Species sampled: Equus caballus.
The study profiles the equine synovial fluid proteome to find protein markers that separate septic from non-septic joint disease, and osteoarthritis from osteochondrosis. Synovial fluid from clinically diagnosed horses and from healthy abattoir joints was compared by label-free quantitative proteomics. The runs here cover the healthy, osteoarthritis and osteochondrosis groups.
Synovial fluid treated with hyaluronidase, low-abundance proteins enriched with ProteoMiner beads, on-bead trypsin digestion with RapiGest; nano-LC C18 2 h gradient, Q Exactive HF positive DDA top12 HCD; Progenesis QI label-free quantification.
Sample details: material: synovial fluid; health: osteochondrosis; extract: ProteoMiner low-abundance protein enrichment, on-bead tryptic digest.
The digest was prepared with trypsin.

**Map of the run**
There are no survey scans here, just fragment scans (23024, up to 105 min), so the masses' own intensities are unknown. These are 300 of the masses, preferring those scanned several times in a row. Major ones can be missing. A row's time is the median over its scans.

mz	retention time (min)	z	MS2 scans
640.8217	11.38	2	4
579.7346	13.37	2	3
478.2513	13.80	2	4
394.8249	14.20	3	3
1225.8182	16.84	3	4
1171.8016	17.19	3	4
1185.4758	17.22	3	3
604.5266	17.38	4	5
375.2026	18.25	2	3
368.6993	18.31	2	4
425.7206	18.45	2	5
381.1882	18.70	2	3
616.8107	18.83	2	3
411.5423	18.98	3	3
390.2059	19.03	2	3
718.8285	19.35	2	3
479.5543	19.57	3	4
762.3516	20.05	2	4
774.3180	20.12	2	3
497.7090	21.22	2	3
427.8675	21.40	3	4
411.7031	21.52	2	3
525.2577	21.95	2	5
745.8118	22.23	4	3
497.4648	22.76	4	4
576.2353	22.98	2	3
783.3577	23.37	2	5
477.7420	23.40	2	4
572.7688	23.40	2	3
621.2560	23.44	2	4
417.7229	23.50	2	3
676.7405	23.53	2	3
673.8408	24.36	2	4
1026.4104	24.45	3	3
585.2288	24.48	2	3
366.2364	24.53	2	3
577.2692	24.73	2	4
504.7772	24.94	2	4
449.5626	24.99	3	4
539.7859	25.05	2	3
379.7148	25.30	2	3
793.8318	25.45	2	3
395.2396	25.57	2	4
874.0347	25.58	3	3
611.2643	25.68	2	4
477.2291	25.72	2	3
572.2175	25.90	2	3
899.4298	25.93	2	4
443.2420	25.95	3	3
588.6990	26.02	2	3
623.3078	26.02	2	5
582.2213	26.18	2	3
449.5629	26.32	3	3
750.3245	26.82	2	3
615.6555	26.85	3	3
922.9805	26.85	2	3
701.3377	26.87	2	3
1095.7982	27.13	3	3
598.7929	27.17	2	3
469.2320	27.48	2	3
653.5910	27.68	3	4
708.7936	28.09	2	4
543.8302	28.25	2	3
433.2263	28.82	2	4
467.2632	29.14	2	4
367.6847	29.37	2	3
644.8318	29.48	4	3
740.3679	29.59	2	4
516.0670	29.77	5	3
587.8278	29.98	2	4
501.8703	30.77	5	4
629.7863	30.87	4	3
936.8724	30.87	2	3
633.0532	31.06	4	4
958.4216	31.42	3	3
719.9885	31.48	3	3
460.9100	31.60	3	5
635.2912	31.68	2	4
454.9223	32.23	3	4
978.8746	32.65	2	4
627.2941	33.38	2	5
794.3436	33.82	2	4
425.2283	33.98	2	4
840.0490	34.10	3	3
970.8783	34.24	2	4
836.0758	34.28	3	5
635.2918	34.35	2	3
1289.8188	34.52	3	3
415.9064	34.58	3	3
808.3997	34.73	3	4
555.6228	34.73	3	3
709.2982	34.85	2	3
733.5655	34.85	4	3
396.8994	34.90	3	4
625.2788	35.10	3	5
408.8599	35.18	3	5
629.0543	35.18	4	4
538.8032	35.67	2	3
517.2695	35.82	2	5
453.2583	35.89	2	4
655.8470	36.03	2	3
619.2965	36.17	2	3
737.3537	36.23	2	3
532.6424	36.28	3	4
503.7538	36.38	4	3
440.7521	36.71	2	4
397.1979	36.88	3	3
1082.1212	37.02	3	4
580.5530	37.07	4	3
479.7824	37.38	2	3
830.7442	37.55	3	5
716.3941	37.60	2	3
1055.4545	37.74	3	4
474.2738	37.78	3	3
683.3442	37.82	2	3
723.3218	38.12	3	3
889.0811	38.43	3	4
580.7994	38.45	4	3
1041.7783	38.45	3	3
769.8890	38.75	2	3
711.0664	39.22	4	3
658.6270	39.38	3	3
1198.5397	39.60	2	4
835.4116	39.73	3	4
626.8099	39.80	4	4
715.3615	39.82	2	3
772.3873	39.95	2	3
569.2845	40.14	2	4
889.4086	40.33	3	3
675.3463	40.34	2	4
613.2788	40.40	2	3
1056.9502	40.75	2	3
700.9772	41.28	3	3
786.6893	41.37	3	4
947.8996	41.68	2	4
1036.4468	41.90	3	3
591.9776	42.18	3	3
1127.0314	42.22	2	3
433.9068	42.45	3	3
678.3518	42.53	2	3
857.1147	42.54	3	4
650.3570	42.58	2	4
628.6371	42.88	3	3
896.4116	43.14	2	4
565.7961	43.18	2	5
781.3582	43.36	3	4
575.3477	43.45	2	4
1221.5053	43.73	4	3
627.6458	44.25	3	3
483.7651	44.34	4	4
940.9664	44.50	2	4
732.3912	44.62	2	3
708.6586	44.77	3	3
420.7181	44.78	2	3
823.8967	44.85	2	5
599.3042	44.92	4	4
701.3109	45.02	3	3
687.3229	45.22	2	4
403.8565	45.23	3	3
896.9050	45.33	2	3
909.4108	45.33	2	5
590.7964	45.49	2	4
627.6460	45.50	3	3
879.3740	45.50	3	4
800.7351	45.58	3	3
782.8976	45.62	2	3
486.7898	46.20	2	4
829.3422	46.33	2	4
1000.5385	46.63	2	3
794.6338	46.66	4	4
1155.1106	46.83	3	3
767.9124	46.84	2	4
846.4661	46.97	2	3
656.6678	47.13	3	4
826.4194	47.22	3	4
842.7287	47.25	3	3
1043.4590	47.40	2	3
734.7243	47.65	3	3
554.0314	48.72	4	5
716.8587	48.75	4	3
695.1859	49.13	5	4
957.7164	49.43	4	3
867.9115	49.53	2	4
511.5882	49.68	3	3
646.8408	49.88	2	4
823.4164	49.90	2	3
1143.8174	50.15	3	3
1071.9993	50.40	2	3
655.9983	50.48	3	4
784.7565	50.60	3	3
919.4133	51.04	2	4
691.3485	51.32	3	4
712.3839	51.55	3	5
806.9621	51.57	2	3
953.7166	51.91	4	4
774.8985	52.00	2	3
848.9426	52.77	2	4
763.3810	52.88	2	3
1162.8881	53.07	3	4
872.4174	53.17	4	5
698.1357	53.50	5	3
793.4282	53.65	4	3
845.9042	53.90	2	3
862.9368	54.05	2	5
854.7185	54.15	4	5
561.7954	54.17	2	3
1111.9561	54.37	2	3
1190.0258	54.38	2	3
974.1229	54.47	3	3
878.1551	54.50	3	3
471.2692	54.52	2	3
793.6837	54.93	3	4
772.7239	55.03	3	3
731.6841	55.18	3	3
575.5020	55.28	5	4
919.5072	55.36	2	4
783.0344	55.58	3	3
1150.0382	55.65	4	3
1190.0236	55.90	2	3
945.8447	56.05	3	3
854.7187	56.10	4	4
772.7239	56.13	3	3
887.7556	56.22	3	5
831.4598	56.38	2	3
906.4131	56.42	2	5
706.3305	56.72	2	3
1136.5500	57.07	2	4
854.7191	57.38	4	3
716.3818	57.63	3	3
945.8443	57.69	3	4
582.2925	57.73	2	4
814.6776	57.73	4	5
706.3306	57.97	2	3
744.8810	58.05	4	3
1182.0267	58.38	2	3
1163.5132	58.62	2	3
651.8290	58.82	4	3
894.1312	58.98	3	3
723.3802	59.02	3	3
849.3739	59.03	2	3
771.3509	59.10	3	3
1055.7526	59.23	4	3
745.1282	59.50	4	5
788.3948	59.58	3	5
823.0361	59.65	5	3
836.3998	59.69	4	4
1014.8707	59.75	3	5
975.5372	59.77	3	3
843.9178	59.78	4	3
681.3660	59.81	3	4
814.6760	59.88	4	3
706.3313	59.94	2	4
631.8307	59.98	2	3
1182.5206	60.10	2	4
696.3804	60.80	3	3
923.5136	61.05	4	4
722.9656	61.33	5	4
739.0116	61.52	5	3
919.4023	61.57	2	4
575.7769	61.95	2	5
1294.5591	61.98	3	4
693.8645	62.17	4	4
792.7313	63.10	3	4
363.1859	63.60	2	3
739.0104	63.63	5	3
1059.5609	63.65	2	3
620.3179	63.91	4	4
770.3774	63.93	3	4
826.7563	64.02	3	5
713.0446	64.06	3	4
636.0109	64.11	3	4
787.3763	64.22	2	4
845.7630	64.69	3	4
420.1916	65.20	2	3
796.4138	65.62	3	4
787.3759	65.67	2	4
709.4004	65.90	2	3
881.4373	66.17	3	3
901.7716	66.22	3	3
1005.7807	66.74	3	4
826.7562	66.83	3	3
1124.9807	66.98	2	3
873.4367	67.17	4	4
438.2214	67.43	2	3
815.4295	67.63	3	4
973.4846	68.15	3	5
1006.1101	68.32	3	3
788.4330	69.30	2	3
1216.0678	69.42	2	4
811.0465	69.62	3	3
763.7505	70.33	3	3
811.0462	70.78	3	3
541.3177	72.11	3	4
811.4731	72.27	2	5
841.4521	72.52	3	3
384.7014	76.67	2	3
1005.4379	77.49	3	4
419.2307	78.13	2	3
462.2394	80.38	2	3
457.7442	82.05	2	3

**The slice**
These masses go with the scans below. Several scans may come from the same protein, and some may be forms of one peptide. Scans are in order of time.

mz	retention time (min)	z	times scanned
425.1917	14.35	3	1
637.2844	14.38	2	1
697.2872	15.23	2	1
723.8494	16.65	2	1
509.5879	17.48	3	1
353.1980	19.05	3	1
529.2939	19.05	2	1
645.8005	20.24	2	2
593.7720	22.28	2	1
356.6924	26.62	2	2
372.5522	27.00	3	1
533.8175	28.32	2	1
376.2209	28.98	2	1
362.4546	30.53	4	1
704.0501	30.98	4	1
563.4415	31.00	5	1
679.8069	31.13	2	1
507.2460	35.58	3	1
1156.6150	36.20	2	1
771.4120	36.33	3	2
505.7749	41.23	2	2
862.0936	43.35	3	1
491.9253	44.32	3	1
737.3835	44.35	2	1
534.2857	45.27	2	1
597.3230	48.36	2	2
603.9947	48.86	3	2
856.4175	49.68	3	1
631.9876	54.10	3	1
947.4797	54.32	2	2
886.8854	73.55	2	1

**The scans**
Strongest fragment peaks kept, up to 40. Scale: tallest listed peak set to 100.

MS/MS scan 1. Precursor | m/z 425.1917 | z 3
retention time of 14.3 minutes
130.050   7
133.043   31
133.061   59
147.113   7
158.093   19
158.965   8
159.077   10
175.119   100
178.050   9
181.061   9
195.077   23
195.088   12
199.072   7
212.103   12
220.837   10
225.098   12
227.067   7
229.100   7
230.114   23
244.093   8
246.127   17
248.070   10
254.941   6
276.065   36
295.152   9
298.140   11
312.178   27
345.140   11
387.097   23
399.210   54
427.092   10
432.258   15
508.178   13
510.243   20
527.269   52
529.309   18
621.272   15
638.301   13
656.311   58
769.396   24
ID: TQDC[Carbamidomethyl]LEQSHR [secure]
Protein: Coagulation factor VII (F7, F7ABW7)
Fragment matches: 133.04 (imm. C(cam)); 158.09 (y1-NH3); 175.12 (y1); 212.10 (b2-H2O); 225.10 (int(SH)); 230.11 (b2); 244.09 (int(QD)); 248.07 (int(DC[Carbamidomethyl]-CO)); 276.07 (int(DC[Carbamidomethyl])); 295.15 (y2-NH3); 312.18 (y2); 345.14 (b3); 399.21 (y3); 510.24 (y4-NH3); 527.27 (y4); 638.30 (y5-H2O); 656.31 (y5); 769.40 (y6)

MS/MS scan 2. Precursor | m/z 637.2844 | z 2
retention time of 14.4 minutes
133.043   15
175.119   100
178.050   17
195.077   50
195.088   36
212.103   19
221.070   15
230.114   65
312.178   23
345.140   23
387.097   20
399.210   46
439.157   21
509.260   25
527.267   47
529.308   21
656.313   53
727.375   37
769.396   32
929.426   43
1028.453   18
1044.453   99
The same neutral mass as scan 1, at another charge and at about the same time. Shared peaks include that scan's b2, b3, y1, y2, y3, y4, y5 and y6.
ID: TQDC[Carbamidomethyl]LEQSHR [secure]
Protein: Coagulation factor VII (F7, F7ABW7)
Fragment matches: 133.04 (imm. C(cam)); 175.12 (y1); 212.10 (b2-H2O); 230.11 (b2); 312.18 (y2); 345.14 (b3); 399.21 (y3); 509.26 (y4-H2O); 527.27 (y4); 656.31 (y5); 769.40 (y6); 929.43 (y7); 1044.45 (y8)

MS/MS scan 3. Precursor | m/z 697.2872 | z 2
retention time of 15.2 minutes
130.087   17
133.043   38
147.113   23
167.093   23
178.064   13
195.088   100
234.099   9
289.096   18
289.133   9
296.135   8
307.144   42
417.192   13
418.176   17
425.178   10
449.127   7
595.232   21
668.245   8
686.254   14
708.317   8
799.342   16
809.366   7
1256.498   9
ID: HGTEC[Carbamidomethyl]TLC[Carbamidomethyl]QC[Carbamidomethyl]K [secure]
Protein: Protein kinase C-binding protein NELL2 (NELL2, A0A3Q2I2D6)
Fragment matches: 130.09 (y1-NH3); 133.04 (imm. C(cam)); 147.11 (y1); 167.09 (a2); 195.09 (b2); 289.10 (int(C[Carbamidomethyl]Q)); 289.13 (y2-H2O); 296.14 (b3); 307.14 (y2); 417.19 (y3-H2O); 418.18 (y3-NH3); 425.18 (b4); 449.13 (int(C[Carbamidomethyl]QC[Carbamidomethyl])); 595.23 (y4); 668.25 (b6-H2O); 686.25 (b6); 708.32 (y5); 799.34 (b7); 809.37 (y6); 1256.50 (y10)

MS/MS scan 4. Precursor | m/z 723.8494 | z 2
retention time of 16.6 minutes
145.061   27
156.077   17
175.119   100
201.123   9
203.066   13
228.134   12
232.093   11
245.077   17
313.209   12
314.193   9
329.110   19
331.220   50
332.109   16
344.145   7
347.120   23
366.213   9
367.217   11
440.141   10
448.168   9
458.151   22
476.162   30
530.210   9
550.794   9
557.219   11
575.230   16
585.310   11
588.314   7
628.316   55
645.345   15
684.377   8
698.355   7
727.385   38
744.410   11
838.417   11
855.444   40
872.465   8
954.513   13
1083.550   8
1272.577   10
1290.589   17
ID: SGSDEVQVGQERR [secure]
Protein: Complement C3 (C3, A0A9L0RG95)
Fragment matches: 145.06 (b2); 175.12 (y1); 203.07 (int(SD)); 228.13 (int(VQ)); 232.09 (b3); 245.08 (int(DE)); 313.21 (y2-H2O); 314.19 (y2-NH3); 329.11 (b4-H2O); 331.22 (y2); 332.11 (int(SDE)); 344.15 (int(DEV)); 347.12 (b4); 448.17 (a5); 458.15 (b5-H2O); 476.16 (b5); 550.79 (y9 2+); 557.22 (b6-H2O); 575.23 (b6); 628.32 (y5-NH3); 645.35 (y5); 727.39 (y6-NH3); 744.41 (y6); 855.44 (y7-NH3); 872.47 (y7); 954.51 (y8-NH3); 1083.55 (y9-NH3); 1272.58 (b12)

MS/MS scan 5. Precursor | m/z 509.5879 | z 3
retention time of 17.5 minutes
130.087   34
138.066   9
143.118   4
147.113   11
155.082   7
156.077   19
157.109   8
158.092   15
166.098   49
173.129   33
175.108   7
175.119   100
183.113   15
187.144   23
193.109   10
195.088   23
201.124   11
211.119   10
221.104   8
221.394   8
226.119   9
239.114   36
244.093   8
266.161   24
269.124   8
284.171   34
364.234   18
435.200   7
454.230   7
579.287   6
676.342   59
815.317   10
ID: HTVDQNRPGAFER [probable]
Protein: Prolow-density lipoprotein receptor-related protein 1 (LRP1, F6PMY4)
Fragment matches: 157.11 (y1-H2O); 158.09 (y1-NH3); 175.12 (y1); 211.12 (a2); 221.10 (b2-H2O); 226.12 (y3 2+); 239.11 (b2); 435.20 (b4-H2O); 579.29 (y5); 676.34 (y6)

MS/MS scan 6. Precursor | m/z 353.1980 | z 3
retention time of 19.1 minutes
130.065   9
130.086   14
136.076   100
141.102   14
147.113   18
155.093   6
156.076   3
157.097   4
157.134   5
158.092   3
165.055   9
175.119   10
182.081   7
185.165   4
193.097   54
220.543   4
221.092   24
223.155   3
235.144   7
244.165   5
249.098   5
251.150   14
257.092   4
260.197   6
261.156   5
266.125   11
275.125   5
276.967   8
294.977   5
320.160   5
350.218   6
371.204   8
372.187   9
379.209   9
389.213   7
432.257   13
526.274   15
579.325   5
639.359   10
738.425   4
ID: VGYVLHQNK [secure]
Protein: Complement C1s subcomponent (MASP2, F6YAM5)
Fragment matches: 130.09 (y1-NH3); 136.08 (imm. Y); 147.11 (y1); 157.10 (b2); 193.10 (int(GY-CO)); 221.09 (int(GY)); 223.16 (int(LH-CO)); 251.15 (int(LH)); 261.16 (y2); 266.13 (int(HQ)); 320.16 (b3); 350.22 (int(VLH)); 371.20 (y3-H2O); 372.19 (y3-NH3); 379.21 (int(LHQ)); 389.21 (y3); 526.27 (y4); 639.36 (y5); 738.43 (y6)

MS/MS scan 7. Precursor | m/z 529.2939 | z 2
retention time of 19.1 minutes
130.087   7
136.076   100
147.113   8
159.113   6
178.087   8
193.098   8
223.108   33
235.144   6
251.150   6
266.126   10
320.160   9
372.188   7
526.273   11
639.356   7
Same neutral mass as scan 6, in a different charge state and at about the same time. Recurring here: scan 6's b3, y1, y4 and y5.
ID: VGYVLHQNK [secure]
Protein: Complement C1s subcomponent (MASP2, F6YAM5)
Fragment matches: 130.09 (y1-NH3); 136.08 (imm. Y); 147.11 (y1); 251.15 (int(LH)); 266.13 (int(HQ)); 320.16 (b3); 372.19 (y3-NH3); 526.27 (y4); 639.36 (y5)

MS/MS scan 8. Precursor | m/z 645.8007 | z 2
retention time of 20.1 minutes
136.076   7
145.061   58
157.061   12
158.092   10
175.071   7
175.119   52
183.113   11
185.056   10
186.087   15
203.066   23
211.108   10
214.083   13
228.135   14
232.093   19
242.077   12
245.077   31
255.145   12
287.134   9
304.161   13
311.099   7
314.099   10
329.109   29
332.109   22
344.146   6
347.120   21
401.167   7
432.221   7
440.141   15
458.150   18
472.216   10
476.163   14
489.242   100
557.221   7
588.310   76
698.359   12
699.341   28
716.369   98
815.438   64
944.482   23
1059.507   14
Against scan 4, this peptide measures about 156.10 Da lighter. Recurring here: that scan's b2, b3, b4, b5 and y1. Moved by the same mass: scan 4's y5 to 489.24 (y4 here), y6 to 588.31 (y5 here), y7 to 716.37 (y6 here).
ID: SGSDEVQVGQER [secure]
Protein: Complement C3 (C3, A0A9L0RG95)
Fragment matches: 145.06 (b2); 158.09 (y1-NH3); 175.07 (int(SD-CO)); 175.12 (y1); 185.06 (int(SD-H2O)); 186.09 (int(GQ)); 203.07 (int(SD)); 214.08 (b3-H2O); 228.14 (int(VQ)); 232.09 (b3); 245.08 (int(DE)); 287.13 (y2-NH3); 304.16 (y2); 314.10 (int(SDE-H2O)); 329.11 (b4-H2O); 332.11 (int(SDE)); 344.15 (int(DEV)); 347.12 (b4); 432.22 (y3); 458.15 (b5-H2O); 472.22 (y4-NH3); 476.16 (b5); 489.24 (y4); 557.22 (b6-H2O); 588.31 (y5); 698.36 (y6-H2O); 699.34 (y6-NH3); 716.37 (y6); 815.44 (y7); 944.48 (y8); 1059.51 (y9)

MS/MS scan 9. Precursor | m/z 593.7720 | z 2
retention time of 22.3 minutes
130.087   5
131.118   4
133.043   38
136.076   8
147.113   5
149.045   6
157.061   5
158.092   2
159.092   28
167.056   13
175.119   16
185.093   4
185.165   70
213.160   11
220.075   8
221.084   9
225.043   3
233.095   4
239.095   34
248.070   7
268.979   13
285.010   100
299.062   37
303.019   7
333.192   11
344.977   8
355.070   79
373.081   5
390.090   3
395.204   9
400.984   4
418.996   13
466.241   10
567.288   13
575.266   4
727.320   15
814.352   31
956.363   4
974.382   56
ID: VIC[Carbamidomethyl]SC[Carbamidomethyl]TAGYR [secure]
Protein: Coagulation factor IX (F9, F6RFT9)
Fragment matches: 133.04 (imm. C(cam)); 136.08 (imm. Y); 158.09 (y1-NH3); 175.12 (y1); 185.17 (a2); 213.16 (b2); 395.20 (y3); 466.24 (y4); 567.29 (y5); 727.32 (y6); 814.35 (y7); 956.36 (y8-H2O); 974.38 (y8)

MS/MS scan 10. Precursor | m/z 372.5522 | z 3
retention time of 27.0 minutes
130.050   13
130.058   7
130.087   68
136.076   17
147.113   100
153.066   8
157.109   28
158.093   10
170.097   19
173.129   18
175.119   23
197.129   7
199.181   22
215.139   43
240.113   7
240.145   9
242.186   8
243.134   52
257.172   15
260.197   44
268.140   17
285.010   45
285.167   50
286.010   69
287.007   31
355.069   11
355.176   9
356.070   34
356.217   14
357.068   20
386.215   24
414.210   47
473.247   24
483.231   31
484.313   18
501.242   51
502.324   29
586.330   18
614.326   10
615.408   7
ID: RQESLELIK [secure]
Protein: Complement C3 (C3, A0A9L0RG95)
Fragment matches: 130.09 (y1-NH3); 147.11 (y1); 215.14 (int(LE-CO)); 242.19 (y2-H2O); 243.13 (int(LE)); 257.17 (a2); 260.20 (y2); 268.14 (b2-NH3); 285.17 (b2); 356.22 (int(LEL)); 386.22 (a3); 414.21 (b3); 473.25 (a4); 483.23 (b4-H2O); 484.31 (y4-H2O); 501.24 (b4); 502.32 (y4); 586.33 (a5); 614.33 (b5); 615.41 (y5)

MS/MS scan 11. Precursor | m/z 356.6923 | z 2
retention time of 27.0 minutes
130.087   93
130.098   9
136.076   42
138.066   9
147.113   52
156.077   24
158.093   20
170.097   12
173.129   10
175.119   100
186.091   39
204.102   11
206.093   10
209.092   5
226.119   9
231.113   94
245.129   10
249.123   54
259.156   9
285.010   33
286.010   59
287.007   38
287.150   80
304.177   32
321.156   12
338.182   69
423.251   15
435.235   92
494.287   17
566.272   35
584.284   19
ID: unassigned

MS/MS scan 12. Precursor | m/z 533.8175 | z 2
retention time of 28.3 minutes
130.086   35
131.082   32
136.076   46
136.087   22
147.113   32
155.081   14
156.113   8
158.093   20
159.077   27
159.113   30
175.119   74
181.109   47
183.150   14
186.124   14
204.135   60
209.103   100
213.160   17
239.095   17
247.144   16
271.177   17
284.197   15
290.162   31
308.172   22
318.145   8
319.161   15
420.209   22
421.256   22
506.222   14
ID: HAVILLTDGK [secure]
Protein: Complement C2 (C2, A0A3Q2IDE0)
Fragment matches: 130.09 (y1-NH3); 147.11 (y1); 181.11 (a2); 186.12 (y2-H2O); 204.14 (y2); 209.10 (b2); 213.16 (int(VI)); 284.20 (int(AVI)); 290.16 (b3-H2O); 308.17 (b3); 319.16 (y3); 420.21 (y4); 421.26 (b4)

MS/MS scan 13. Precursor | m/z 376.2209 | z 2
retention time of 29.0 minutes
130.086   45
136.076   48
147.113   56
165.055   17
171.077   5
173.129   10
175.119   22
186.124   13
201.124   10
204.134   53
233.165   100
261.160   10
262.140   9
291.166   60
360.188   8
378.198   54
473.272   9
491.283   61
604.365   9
ID: FILSSGK [secure]
Protein: Calreticulin (A0A9L0RBQ7)
Fragment matches: 130.09 (y1-NH3); 147.11 (y1); 173.13 (int(LS-CO)); 186.12 (y2-H2O); 201.12 (int(LS)); 204.13 (y2); 233.17 (a2); 261.16 (b2); 291.17 (y3); 360.19 (y4-H2O); 378.20 (y4); 473.27 (y5-H2O); 491.28 (y5); 604.37 (y6)

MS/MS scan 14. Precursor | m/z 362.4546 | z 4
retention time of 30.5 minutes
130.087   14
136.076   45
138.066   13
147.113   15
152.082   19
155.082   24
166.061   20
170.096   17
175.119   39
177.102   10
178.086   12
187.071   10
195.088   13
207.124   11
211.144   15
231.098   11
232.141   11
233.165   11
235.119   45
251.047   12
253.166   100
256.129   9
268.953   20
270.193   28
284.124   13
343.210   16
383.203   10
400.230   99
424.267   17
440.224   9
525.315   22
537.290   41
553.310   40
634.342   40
ID: LRPGELFPHGPAR [secure]
Protein: Nidogen 2 (NID2, F6VYL1)
Fragment matches: 155.08 (int(PG)); 175.12 (y1); 187.07 (int(GE)); 195.09 (int(HG)); 207.12 (int(PH-CO)); 235.12 (int(PH)); 253.17 (b2-NH3); 270.19 (b2); 284.12 (int(PGE)); 343.21 (y3); 383.20 (y4-NH3); 400.23 (y4); 424.27 (b4); 440.22 (int(RPGE)); 525.32 (a5); 537.29 (y5); 553.31 (b5); 634.34 (y6)

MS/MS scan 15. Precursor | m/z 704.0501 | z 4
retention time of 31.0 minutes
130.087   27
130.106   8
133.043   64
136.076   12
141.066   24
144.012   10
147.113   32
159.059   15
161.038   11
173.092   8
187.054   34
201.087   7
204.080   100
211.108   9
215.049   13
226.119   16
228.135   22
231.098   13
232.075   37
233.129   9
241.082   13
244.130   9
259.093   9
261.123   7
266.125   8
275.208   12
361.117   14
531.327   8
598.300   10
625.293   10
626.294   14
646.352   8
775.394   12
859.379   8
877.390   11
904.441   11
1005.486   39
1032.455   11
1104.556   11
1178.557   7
ID: C[Carbamidomethyl]AEESC[Carbamidomethyl]FMHQADDKVTEEDRLDK [probable]
Protein: Complement C3 (C3, A0A9L0RG95)
Fragment matches: 130.09 (y1-NH3); 133.04 (a1); 147.11 (y1); 173.09 (int(AE-CO)); 201.09 (int(AE)); 204.08 (a2); 231.10 (int(TE)); 232.08 (b2); 241.08 (int(EE-H2O)); 244.13 (y2-H2O); 259.09 (int(EE)); 266.13 (int(HQ)); 361.12 (b3); 531.33 (y4); 646.35 (y5); 775.39 (y6); 904.44 (y7); 1005.49 (y8); 1104.56 (y9)

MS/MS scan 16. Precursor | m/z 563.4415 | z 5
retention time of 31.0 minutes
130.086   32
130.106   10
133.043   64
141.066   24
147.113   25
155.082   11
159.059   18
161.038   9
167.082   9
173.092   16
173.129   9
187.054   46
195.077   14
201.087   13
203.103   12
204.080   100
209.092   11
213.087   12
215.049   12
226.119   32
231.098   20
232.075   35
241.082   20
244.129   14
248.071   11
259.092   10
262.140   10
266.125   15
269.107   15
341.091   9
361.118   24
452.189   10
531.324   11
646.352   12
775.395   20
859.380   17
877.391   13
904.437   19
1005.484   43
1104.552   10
The same neutral mass as scan 15, in a different charge state and at about the same time. Shared peaks include scan 15's b3, y1, y4, y5, y6, y7, y8 and y9.
ID: C[Carbamidomethyl]AEESC[Carbamidomethyl]FMHQADDKVTEEDRLDK [probable]
Protein: Complement C3 (C3, A0A9L0RG95)
Fragment matches: 130.09 (y1-NH3); 133.04 (a1); 147.11 (y1); 173.09 (int(AE-CO)); 201.09 (int(AE)); 203.10 (int(TE-CO)); 204.08 (a2); 213.09 (int(TE-H2O)); 231.10 (int(TE)); 232.08 (b2); 241.08 (int(EE-H2O)); 244.13 (y2-H2O); 248.07 (int(SC[Carbamidomethyl])); 259.09 (int(EE)); 262.14 (y2); 266.13 (int(HQ)); 269.11 (int(MH)); 361.12 (b3); 452.19 (int(HQAD)); 531.32 (y4); 646.35 (y5); 775.40 (y6); 904.44 (y7); 1005.48 (y8); 1104.55 (y9)

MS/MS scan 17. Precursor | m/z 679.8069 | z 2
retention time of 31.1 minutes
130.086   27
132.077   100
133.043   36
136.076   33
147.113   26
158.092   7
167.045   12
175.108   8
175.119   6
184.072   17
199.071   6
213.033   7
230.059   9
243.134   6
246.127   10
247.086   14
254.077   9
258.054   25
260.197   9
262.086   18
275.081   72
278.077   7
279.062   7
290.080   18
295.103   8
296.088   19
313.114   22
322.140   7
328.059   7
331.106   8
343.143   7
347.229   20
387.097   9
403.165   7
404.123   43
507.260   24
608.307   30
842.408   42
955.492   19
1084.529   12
ID: NC[Carbamidomethyl]ELYATC[Carbamidomethyl]SIK [secure]
Protein: Coagulation factor IX (F9, F6RFT9)
Fragment matches: 130.09 (y1-NH3); 133.04 (imm. C(cam)); 136.08 (imm. Y); 147.11 (y1); 243.13 (int(EL)); 247.09 (a2); 258.05 (b2-NH3); 260.20 (y2); 262.09 (int(TC[Carbamidomethyl])); 275.08 (b2); 290.08 (int(C[Carbamidomethyl]E)); 347.23 (y3); 387.10 (b3-NH3); 403.17 (int(C[Carbamidomethyl]EL)); 404.12 (b3); 507.26 (y4); 608.31 (y5); 842.41 (y7); 955.49 (y8); 1084.53 (y9)

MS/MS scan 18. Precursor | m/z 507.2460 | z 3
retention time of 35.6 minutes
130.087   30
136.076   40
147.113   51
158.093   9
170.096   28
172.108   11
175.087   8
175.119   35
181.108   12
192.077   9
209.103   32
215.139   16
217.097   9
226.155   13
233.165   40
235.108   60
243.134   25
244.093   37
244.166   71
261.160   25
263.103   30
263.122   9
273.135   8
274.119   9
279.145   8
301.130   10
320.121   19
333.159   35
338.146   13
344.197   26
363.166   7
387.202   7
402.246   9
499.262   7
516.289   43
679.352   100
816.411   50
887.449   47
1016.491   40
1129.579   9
ID: AGDFLEAHYNNLR [secure]
Protein: Complement C3 (C3, A0A9L0RG95)
Fragment matches: 136.08 (imm. Y); 158.09 (y1-NH3); 175.12 (y1); 181.11 (int(AH-CO)); 209.10 (int(AH)); 215.14 (int(LE-CO)); 233.17 (int(FL-CO)); 235.11 (int(DF-CO)); 243.13 (int(LE)); 244.09 (b3); 261.16 (int(FL)); 263.10 (int(DF)); 273.14 (int(HY-CO)); 301.13 (int(HY)); 338.15 (int(EAH)); 402.25 (y3); 499.26 (y4-NH3); 516.29 (y4); 679.35 (y5); 816.41 (y6); 887.45 (y7); 1016.49 (y8); 1129.58 (y9)

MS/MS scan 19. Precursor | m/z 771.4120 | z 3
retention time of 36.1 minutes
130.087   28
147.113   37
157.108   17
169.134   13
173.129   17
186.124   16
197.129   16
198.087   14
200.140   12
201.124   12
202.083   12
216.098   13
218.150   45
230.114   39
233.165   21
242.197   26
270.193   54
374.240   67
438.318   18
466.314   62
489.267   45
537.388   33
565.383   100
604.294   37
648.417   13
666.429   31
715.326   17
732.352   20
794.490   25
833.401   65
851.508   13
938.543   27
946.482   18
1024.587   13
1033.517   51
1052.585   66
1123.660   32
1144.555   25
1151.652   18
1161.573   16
ID: RIPVVTQGSNVQSLTQDDGVAK [secure]
Protein: Complement C3 (C3, A0A9L0RG95)
Fragment matches: 130.09 (y1-NH3); 147.11 (y1); 169.13 (int(PV-CO)); 197.13 (int(PV)); 198.09 (int(QS-H2O)); 200.14 (y2-H2O); 201.12 (y2-NH3); 202.08 (int(SN)); 216.10 (int(QS)); 218.15 (y2); 230.11 (int(TQ)); 242.20 (a2); 270.19 (b2); 374.24 (y4); 438.32 (a4); 466.31 (b4); 489.27 (y5); 537.39 (a5); 565.38 (b5); 604.29 (y6); 648.42 (b6-H2O); 666.43 (b6); 715.33 (y7-NH3); 732.35 (y7); 794.49 (b7); 833.40 (y8); 851.51 (b8); 938.54 (b9); 946.48 (y9); 1024.59 (a10); 1033.52 (y10); 1052.59 (b10); 1123.66 (a11); 1144.56 (y11-NH3); 1151.65 (b11); 1161.57 (y11)

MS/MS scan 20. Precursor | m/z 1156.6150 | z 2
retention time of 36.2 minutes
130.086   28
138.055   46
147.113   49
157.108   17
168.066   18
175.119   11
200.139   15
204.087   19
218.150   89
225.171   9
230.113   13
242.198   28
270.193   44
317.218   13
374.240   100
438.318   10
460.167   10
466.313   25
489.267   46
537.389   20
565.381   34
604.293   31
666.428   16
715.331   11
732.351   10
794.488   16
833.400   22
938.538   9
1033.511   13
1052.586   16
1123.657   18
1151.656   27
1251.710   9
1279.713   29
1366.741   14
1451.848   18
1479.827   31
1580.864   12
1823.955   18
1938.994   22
Same neutral mass as scan 19, in a different charge state and at about the same time. Shared peaks include that scan's y1, y2, y4, y5, y6, y7, y8 and y10.
ID: RIPVVTQGSNVQSLTQDDGVAK [secure]
Protein: Complement C3 (C3, A0A9L0RG95)
Fragment matches: 130.09 (y1-NH3); 147.11 (y1); 200.14 (y2-H2O); 218.15 (y2); 230.11 (int(TQ)); 242.20 (a2); 270.19 (b2); 317.22 (y3); 374.24 (y4); 438.32 (a4); 460.17 (int(TQDD)); 466.31 (b4); 489.27 (y5); 537.39 (a5); 565.38 (b5); 604.29 (y6); 666.43 (b6); 715.33 (y7-NH3); 732.35 (y7); 794.49 (b7); 833.40 (y8); 938.54 (b9); 1033.51 (y10); 1052.59 (b10); 1123.66 (a11); 1151.66 (b11); 1251.71 (a12); 1279.71 (b12); 1366.74 (b13); 1479.83 (b14); 1580.86 (b15); 1823.96 (b17); 1938.99 (b18)

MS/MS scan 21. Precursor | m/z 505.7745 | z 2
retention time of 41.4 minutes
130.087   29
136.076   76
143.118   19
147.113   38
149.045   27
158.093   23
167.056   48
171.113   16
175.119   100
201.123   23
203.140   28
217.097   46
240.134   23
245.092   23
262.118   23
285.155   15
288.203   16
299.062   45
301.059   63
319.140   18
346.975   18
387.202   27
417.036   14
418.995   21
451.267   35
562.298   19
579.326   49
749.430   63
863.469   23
ID: FNGLQYLR [secure]
Protein: Lumican (LUM, A0A9L0T021)
Fragment matches: 136.08 (imm. Y); 143.12 (int(GL-CO)); 158.09 (y1-NH3); 171.11 (int(GL)); 175.12 (y1); 245.09 (b2-NH3); 262.12 (b2); 285.16 (int(NGL)); 288.20 (y2); 319.14 (b3); 451.27 (y3); 562.30 (y4-NH3); 579.33 (y4); 749.43 (y6); 863.47 (y7)

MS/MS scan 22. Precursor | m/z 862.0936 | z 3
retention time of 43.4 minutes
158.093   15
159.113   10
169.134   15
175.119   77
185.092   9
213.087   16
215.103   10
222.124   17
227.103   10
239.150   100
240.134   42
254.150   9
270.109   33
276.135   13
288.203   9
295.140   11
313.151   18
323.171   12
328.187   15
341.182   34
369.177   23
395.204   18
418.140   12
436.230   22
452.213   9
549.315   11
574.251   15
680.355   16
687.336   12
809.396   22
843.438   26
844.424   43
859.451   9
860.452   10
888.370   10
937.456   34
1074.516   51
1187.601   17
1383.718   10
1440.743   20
ID: QKPDGVFQEDGPVIHQEMIGGFR [probable]
Protein: Complement C3 (C3, A0A9L0RG95)
Fragment matches: 158.09 (y1-NH3); 175.12 (y1); 185.09 (int(PD-CO)); 213.09 (int(PD)); 239.15 (b2-H2O); 240.13 (b2-NH3); 254.15 (int(GPV)); 270.11 (int(PDG)); 276.14 (int(FQ)); 341.18 (int(KPD)); 369.18 (int(PDGV)); 436.23 (y4); 452.21 (b4-NH3); 549.32 (y5); 680.36 (y6); 809.40 (y7); 937.46 (y8); 1074.52 (y9); 1187.60 (y10); 1383.72 (y12); 1440.74 (y13)

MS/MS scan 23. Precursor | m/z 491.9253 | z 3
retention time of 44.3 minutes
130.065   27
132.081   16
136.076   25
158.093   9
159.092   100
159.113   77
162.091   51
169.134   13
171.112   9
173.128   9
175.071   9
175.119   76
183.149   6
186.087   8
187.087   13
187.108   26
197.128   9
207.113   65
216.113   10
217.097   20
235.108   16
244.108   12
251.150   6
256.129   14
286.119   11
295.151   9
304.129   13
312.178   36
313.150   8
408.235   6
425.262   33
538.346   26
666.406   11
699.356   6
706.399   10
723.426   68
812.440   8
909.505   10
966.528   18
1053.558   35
ID: FSSVSGWGQLLHR [secure]
Protein: Coagulation factor VII (F7, F7ABW7)
Fragment matches: 158.09 (y1-NH3); 159.09 (imm. W); 159.11 (int(SV-CO)); 175.07 (int(SS)); 175.12 (y1); 186.09 (int(GQ)); 187.11 (int(SV)); 207.11 (a2); 216.11 (int(GW-CO)); 217.10 (b2-H2O); 235.11 (b2); 244.11 (int(GW)); 251.15 (int(LH)); 295.15 (y2-NH3); 304.13 (b3-H2O); 312.18 (y2); 408.24 (y3-NH3); 425.26 (y3); 538.35 (y4); 666.41 (y5); 706.40 (y6-NH3); 723.43 (y6); 909.51 (y7); 966.53 (y8); 1053.56 (y9)

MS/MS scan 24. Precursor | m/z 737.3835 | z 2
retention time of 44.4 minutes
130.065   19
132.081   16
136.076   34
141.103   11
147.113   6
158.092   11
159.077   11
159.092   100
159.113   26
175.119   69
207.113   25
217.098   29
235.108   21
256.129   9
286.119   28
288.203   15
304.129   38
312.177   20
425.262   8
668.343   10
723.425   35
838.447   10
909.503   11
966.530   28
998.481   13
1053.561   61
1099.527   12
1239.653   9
Same neutral mass as scan 23, in a different charge state and at about the same time. Shared peaks include scan 23's b2, y1, y2, y3, y6, y7, y8 and y9.
ID: FSSVSGWGQLLHR [secure]
Protein: Coagulation factor VII (F7, F7ABW7)
Fragment matches: 158.09 (y1-NH3); 159.09 (imm. W); 175.12 (y1); 207.11 (a2); 217.10 (b2-H2O); 235.11 (b2); 304.13 (b3-H2O); 312.18 (y2); 425.26 (y3); 723.43 (y6); 909.50 (y7); 966.53 (y8); 1053.56 (y9); 1239.65 (y11)

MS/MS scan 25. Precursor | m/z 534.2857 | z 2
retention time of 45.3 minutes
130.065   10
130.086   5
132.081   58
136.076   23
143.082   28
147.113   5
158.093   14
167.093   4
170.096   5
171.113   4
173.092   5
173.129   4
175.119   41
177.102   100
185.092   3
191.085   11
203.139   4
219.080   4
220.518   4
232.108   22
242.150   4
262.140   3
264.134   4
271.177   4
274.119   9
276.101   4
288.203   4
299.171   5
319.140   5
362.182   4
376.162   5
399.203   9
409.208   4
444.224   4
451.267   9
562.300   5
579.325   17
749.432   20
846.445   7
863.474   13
Compared with scan 21, the neutral mass is about 57.02 Da heavier. Shared peaks include scan 21's y1, y2, y3, y4, y6 and y7. Moved by the same mass: that scan's b2 to 319.14, b3 to 376.16.
ID: [Carbamidomethyl]-FNGLQYLR [probable]
Protein: Lumican (LUM, A0A9L0T021)
Fragment matches: 136.08 (imm. Y); 158.09 (y1-NH3); 171.11 (int(GL)); 175.12 (y1); 177.10 (a1); 242.15 (int(LQ)); 271.18 (y2-NH3); 288.20 (y2); 299.17 (int(GLQ)); 319.14 (b2); 376.16 (b3); 451.27 (y3); 562.30 (y4-NH3); 579.33 (y4); 749.43 (y6); 846.45 (y7-NH3); 863.47 (y7)

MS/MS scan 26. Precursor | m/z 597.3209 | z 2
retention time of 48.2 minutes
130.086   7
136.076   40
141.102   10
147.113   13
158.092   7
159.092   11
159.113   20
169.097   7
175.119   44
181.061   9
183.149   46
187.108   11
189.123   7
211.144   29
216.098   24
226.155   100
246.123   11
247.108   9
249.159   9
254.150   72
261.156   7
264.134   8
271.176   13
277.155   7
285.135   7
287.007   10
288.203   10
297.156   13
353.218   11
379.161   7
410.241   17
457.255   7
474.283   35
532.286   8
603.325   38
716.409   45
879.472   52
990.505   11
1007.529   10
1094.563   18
ID: VSQYIEWLR [secure]
Protein: Coagulation factor VII (F7, F7ABW7)
Fragment matches: 136.08 (imm. Y); 158.09 (y1-NH3); 159.09 (imm. W); 159.11 (a2); 169.10 (b2-H2O); 175.12 (y1); 187.11 (b2); 216.10 (int(SQ)); 249.16 (int(YI-CO)); 271.18 (y2-NH3); 277.16 (int(YI)); 288.20 (y2); 297.16 (b3-H2O); 379.16 (int(SQY)); 457.26 (y3-NH3); 474.28 (y3); 603.33 (y4); 716.41 (y5); 879.47 (y6); 990.51 (y7-NH3); 1007.53 (y7); 1094.56 (y8)

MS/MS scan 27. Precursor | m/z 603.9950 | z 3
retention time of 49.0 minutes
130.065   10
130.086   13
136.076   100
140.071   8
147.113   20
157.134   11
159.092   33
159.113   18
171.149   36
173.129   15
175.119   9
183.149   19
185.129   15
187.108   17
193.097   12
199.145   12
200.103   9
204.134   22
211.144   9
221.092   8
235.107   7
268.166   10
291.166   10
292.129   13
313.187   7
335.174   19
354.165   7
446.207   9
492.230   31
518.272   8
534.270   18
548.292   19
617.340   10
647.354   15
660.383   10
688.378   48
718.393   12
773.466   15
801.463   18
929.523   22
ID: RPYTVAIAGYALAQMGK [secure]
Protein: a variant or close relative of Complement C3 (C3, A0A9L0RG95)
Fragment matches: 130.09 (y1-NH3); 136.08 (imm. Y); 147.11 (y1); 157.13 (int(AI-CO)); 185.13 (int(AI)); 187.11 (y2-NH3); 193.10 (int(GY-CO)); 200.10 (int(AQ)); 204.13 (y2); 221.09 (int(GY)); 235.11 (int(YA)); 292.13 (int(AGY)); 313.19 (int(LAQ)); 335.17 (y3); 446.21 (y4-NH3); 518.27 (b4); 534.27 (y5); 617.34 (b5); 647.35 (y6); 660.38 (a6); 688.38 (b6); 718.39 (y7); 773.47 (a7); 801.46 (b7); 929.52 (b9)

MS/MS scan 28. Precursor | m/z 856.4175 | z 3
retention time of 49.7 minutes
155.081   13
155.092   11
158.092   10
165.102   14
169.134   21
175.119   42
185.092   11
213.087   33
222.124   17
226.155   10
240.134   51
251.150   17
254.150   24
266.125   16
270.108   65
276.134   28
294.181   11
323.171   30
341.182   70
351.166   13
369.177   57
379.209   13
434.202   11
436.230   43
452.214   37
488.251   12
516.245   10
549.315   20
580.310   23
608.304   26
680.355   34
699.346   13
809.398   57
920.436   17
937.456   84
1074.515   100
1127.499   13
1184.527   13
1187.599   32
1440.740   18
Against scan 22, the neutral mass is about 17.03 Da lighter. Recurring here: scan 22's y4, y5, y6, y7, y8, y9, y10 and y13.
ID: [Gln->pyro-Glu]-QKPDGVFQEDGPVIHQEMIGGFR [secure]
Protein: Complement C3 (C3, A0A9L0RG95)
Fragment matches: 155.08 (int(GP)); 158.09 (y1-NH3); 175.12 (y1); 185.09 (int(PD-CO)); 213.09 (int(PD)); 222.12 (b2-H2O); 226.16 (int(KP)); 240.13 (b2); 251.15 (int(IH)); 254.15 (int(GPV)); 266.13 (int(HQ)); 270.11 (int(PDG)); 276.13 (int(FQ)); 341.18 (int(KPD)); 369.18 (int(PDGV)); 379.21 (y3); 434.20 (b4-H2O); 436.23 (y4); 452.21 (b4); 516.25 (int(PDGVF)); 549.32 (y5); 580.31 (a6); 608.30 (b6); 680.36 (y6); 809.40 (y7); 920.44 (y8-NH3); 937.46 (y8); 1074.52 (y9); 1127.50 (b10); 1184.53 (b11); 1187.60 (y10); 1440.74 (y13)

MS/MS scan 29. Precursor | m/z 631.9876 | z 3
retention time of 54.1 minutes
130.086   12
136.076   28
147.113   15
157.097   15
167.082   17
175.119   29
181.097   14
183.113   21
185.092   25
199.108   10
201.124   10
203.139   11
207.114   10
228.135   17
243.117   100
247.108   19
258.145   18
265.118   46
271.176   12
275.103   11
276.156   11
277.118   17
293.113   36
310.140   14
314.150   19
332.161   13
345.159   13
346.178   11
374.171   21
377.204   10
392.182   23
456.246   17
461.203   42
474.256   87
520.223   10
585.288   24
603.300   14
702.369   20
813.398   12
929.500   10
ID: EYVLPSFEVQVEPTEK [secure]
Protein: Complement C3 (C3, A0A9L0RG95)
Fragment matches: 130.09 (y1-NH3); 136.08 (imm. Y); 147.11 (y1); 157.10 (int(PS-CO)); 167.08 (int(PS-H2O)); 181.10 (int(PT-H2O)); 185.09 (int(PS)); 199.11 (int(PT)); 228.14 (int(VQ)); 258.15 (y2-H2O); 265.12 (a2); 275.10 (b2-H2O); 276.16 (y2); 277.12 (int(FE)); 293.11 (b2); 314.15 (int(PSF-H2O)); 332.16 (int(PSF)); 374.17 (b3-H2O); 377.20 (y3); 392.18 (b3); 456.25 (y4-H2O); 461.20 (int(PSFE)); 474.26 (y4); 585.29 (y5-H2O); 603.30 (y5); 702.37 (y6); 813.40 (y7-NH3); 929.50 (y8)

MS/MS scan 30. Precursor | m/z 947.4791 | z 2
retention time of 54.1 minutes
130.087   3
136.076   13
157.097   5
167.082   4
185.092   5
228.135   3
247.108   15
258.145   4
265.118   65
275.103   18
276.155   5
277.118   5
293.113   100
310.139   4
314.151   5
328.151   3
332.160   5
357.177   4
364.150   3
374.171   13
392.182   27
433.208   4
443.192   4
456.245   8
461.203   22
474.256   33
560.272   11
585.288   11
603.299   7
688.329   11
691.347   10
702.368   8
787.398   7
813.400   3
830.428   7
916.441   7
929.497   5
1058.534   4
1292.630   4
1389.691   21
The same neutral mass as scan 29, at another charge and at about the same time. Recurring here: that scan's b2, b3, y2, y4, y5, y6 and y8.
ID: EYVLPSFEVQVEPTEK [secure]
Protein: Complement C3 (C3, A0A9L0RG95)
Fragment matches: 130.09 (y1-NH3); 136.08 (imm. Y); 157.10 (int(PS-CO)); 167.08 (int(PS-H2O)); 185.09 (int(PS)); 228.14 (int(VQ)); 258.15 (y2-H2O); 265.12 (a2); 275.10 (b2-H2O); 276.16 (y2); 277.12 (int(FE)); 293.11 (b2); 310.14 (int(EPT-H2O)); 314.15 (int(PSF-H2O)); 328.15 (int(EPT)); 332.16 (int(PSF)); 357.18 (int(EVQ)); 364.15 (int(SFE)); 374.17 (b3-H2O); 392.18 (b3); 456.25 (y4-H2O); 461.20 (int(PSFE)); 474.26 (y4); 560.27 (int(PSFEV)); 585.29 (y5-H2O); 603.30 (y5); 688.33 (int(PSFEVQ)); 702.37 (y6); 813.40 (y7-NH3); 830.43 (y7); 929.50 (y8); 1058.53 (y9); 1292.63 (y11); 1389.69 (y12)

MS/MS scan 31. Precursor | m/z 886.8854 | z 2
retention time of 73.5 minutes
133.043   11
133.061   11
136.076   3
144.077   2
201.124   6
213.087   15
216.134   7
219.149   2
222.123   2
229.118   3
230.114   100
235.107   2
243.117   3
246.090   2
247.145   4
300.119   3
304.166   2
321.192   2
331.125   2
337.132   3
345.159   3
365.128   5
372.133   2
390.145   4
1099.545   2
ID: DLGSFSENMVVFGC[Carbamidomethyl]PN [probable]
Protein: Complement C3 (C3, A0A9L0RG95)
Fragment matches: 133.04 (imm. C(cam)); 133.06 (y1); 201.12 (a2); 213.09 (y2-NH3); 219.15 (int(VF-CO)); 229.12 (b2); 230.11 (y2); 235.11 (int(SF)); 246.09 (int(NM)); 247.15 (int(VF)); 304.17 (int(VFG)); 331.13 (int(SEN)); 345.16 (int(NMV)); 365.13 (int(FGC[Carbamidomethyl])); 372.13 (y3-H2O); 390.15 (y3)

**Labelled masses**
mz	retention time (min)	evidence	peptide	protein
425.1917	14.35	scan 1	TQDC[Carbamidomethyl]LEQSHR	Coagulation factor VII (F7ABW7)
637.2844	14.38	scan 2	TQDC[Carbamidomethyl]LEQSHR	Coagulation factor VII (F7ABW7)
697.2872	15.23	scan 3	HGTEC[Carbamidomethyl]TLC[Carbamidomethyl]QC[Carbamidomethyl]K	NELL2
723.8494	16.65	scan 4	SGSDEVQVGQERR	Complement C3 (A0A9L0RG95)
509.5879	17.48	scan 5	HTVDQNRPGAFER	LRP1
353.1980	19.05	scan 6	VGYVLHQNK	MASP2
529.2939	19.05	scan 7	VGYVLHQNK	MASP2
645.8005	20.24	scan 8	SGSDEVQVGQER	Complement C3 (A0A9L0RG95)
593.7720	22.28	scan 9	VIC[Carbamidomethyl]SC[Carbamidomethyl]TAGYR	Coagulation factor IX (F6RFT9)
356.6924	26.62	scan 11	unknown	-
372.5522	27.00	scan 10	RQESLELIK	Complement C3 (A0A9L0RG95)
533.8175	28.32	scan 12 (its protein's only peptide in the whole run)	HAVILLTDGK	Complement C2 (A0A3Q2IDE0) (rests on one peptide)
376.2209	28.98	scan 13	FILSSGK	Calreticulin (A0A9L0RBQ7)
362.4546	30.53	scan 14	LRPGELFPHGPAR	NID2
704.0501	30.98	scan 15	C[Carbamidomethyl]AEESC[Carbamidomethyl]FMHQADDKVTEEDRLDK	Complement C3 (A0A9L0RG95)
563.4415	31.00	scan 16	C[Carbamidomethyl]AEESC[Carbamidomethyl]FMHQADDKVTEEDRLDK	Complement C3 (A0A9L0RG95)
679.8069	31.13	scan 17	NC[Carbamidomethyl]ELYATC[Carbamidomethyl]SIK	Coagulation factor IX (F6RFT9)
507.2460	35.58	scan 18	AGDFLEAHYNNLR	Complement C3 (A0A9L0RG95)
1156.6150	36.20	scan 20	RIPVVTQGSNVQSLTQDDGVAK	Complement C3 (A0A9L0RG95)
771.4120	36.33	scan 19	RIPVVTQGSNVQSLTQDDGVAK	Complement C3 (A0A9L0RG95)
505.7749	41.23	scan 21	FNGLQYLR	LUM
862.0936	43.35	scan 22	QKPDGVFQEDGPVIHQEMIGGFR	Complement C3 (A0A9L0RG95)
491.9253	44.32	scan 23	FSSVSGWGQLLHR	Coagulation factor VII (F7ABW7)
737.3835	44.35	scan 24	FSSVSGWGQLLHR	Coagulation factor VII (F7ABW7)
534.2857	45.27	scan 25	[Carbamidomethyl]-FNGLQYLR	LUM
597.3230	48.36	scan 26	VSQYIEWLR	Coagulation factor VII (F7ABW7)
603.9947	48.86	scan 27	RPYTVAIAGYALAQMGK	a variant or close relative of Complement C3 (A0A9L0RG95)
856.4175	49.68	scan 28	[Gln->pyro-Glu]-QKPDGVFQEDGPVIHQEMIGGFR	Complement C3 (A0A9L0RG95)
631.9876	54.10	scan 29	EYVLPSFEVQVEPTEK	Complement C3 (A0A9L0RG95)
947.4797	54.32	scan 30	EYVLPSFEVQVEPTEK	Complement C3 (A0A9L0RG95)
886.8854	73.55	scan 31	DLGSFSENMVVFGC[Carbamidomethyl]PN	Complement C3 (A0A9L0RG95)

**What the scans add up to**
- Scans 1, 2, 23, 24 and 26: 3 peptides of Coagulation factor VII (F7, F7ABW7). These scans cover residues 318-330, 347-356 and 420-428 of its 446 residues.
- Scans 4, 8, 10, 15, 16, 18, 19, 20, 22, 27, 28, 29, 30 and 31: 10 peptides of Complement C3 (C3, A0A9L0RG95) or of its close relatives.
- Scans 9 and 17: 2 peptides of Coagulation factor IX (F9, F6RFT9). These scans cover residues 127-137 and 153-162 of its 457 residues.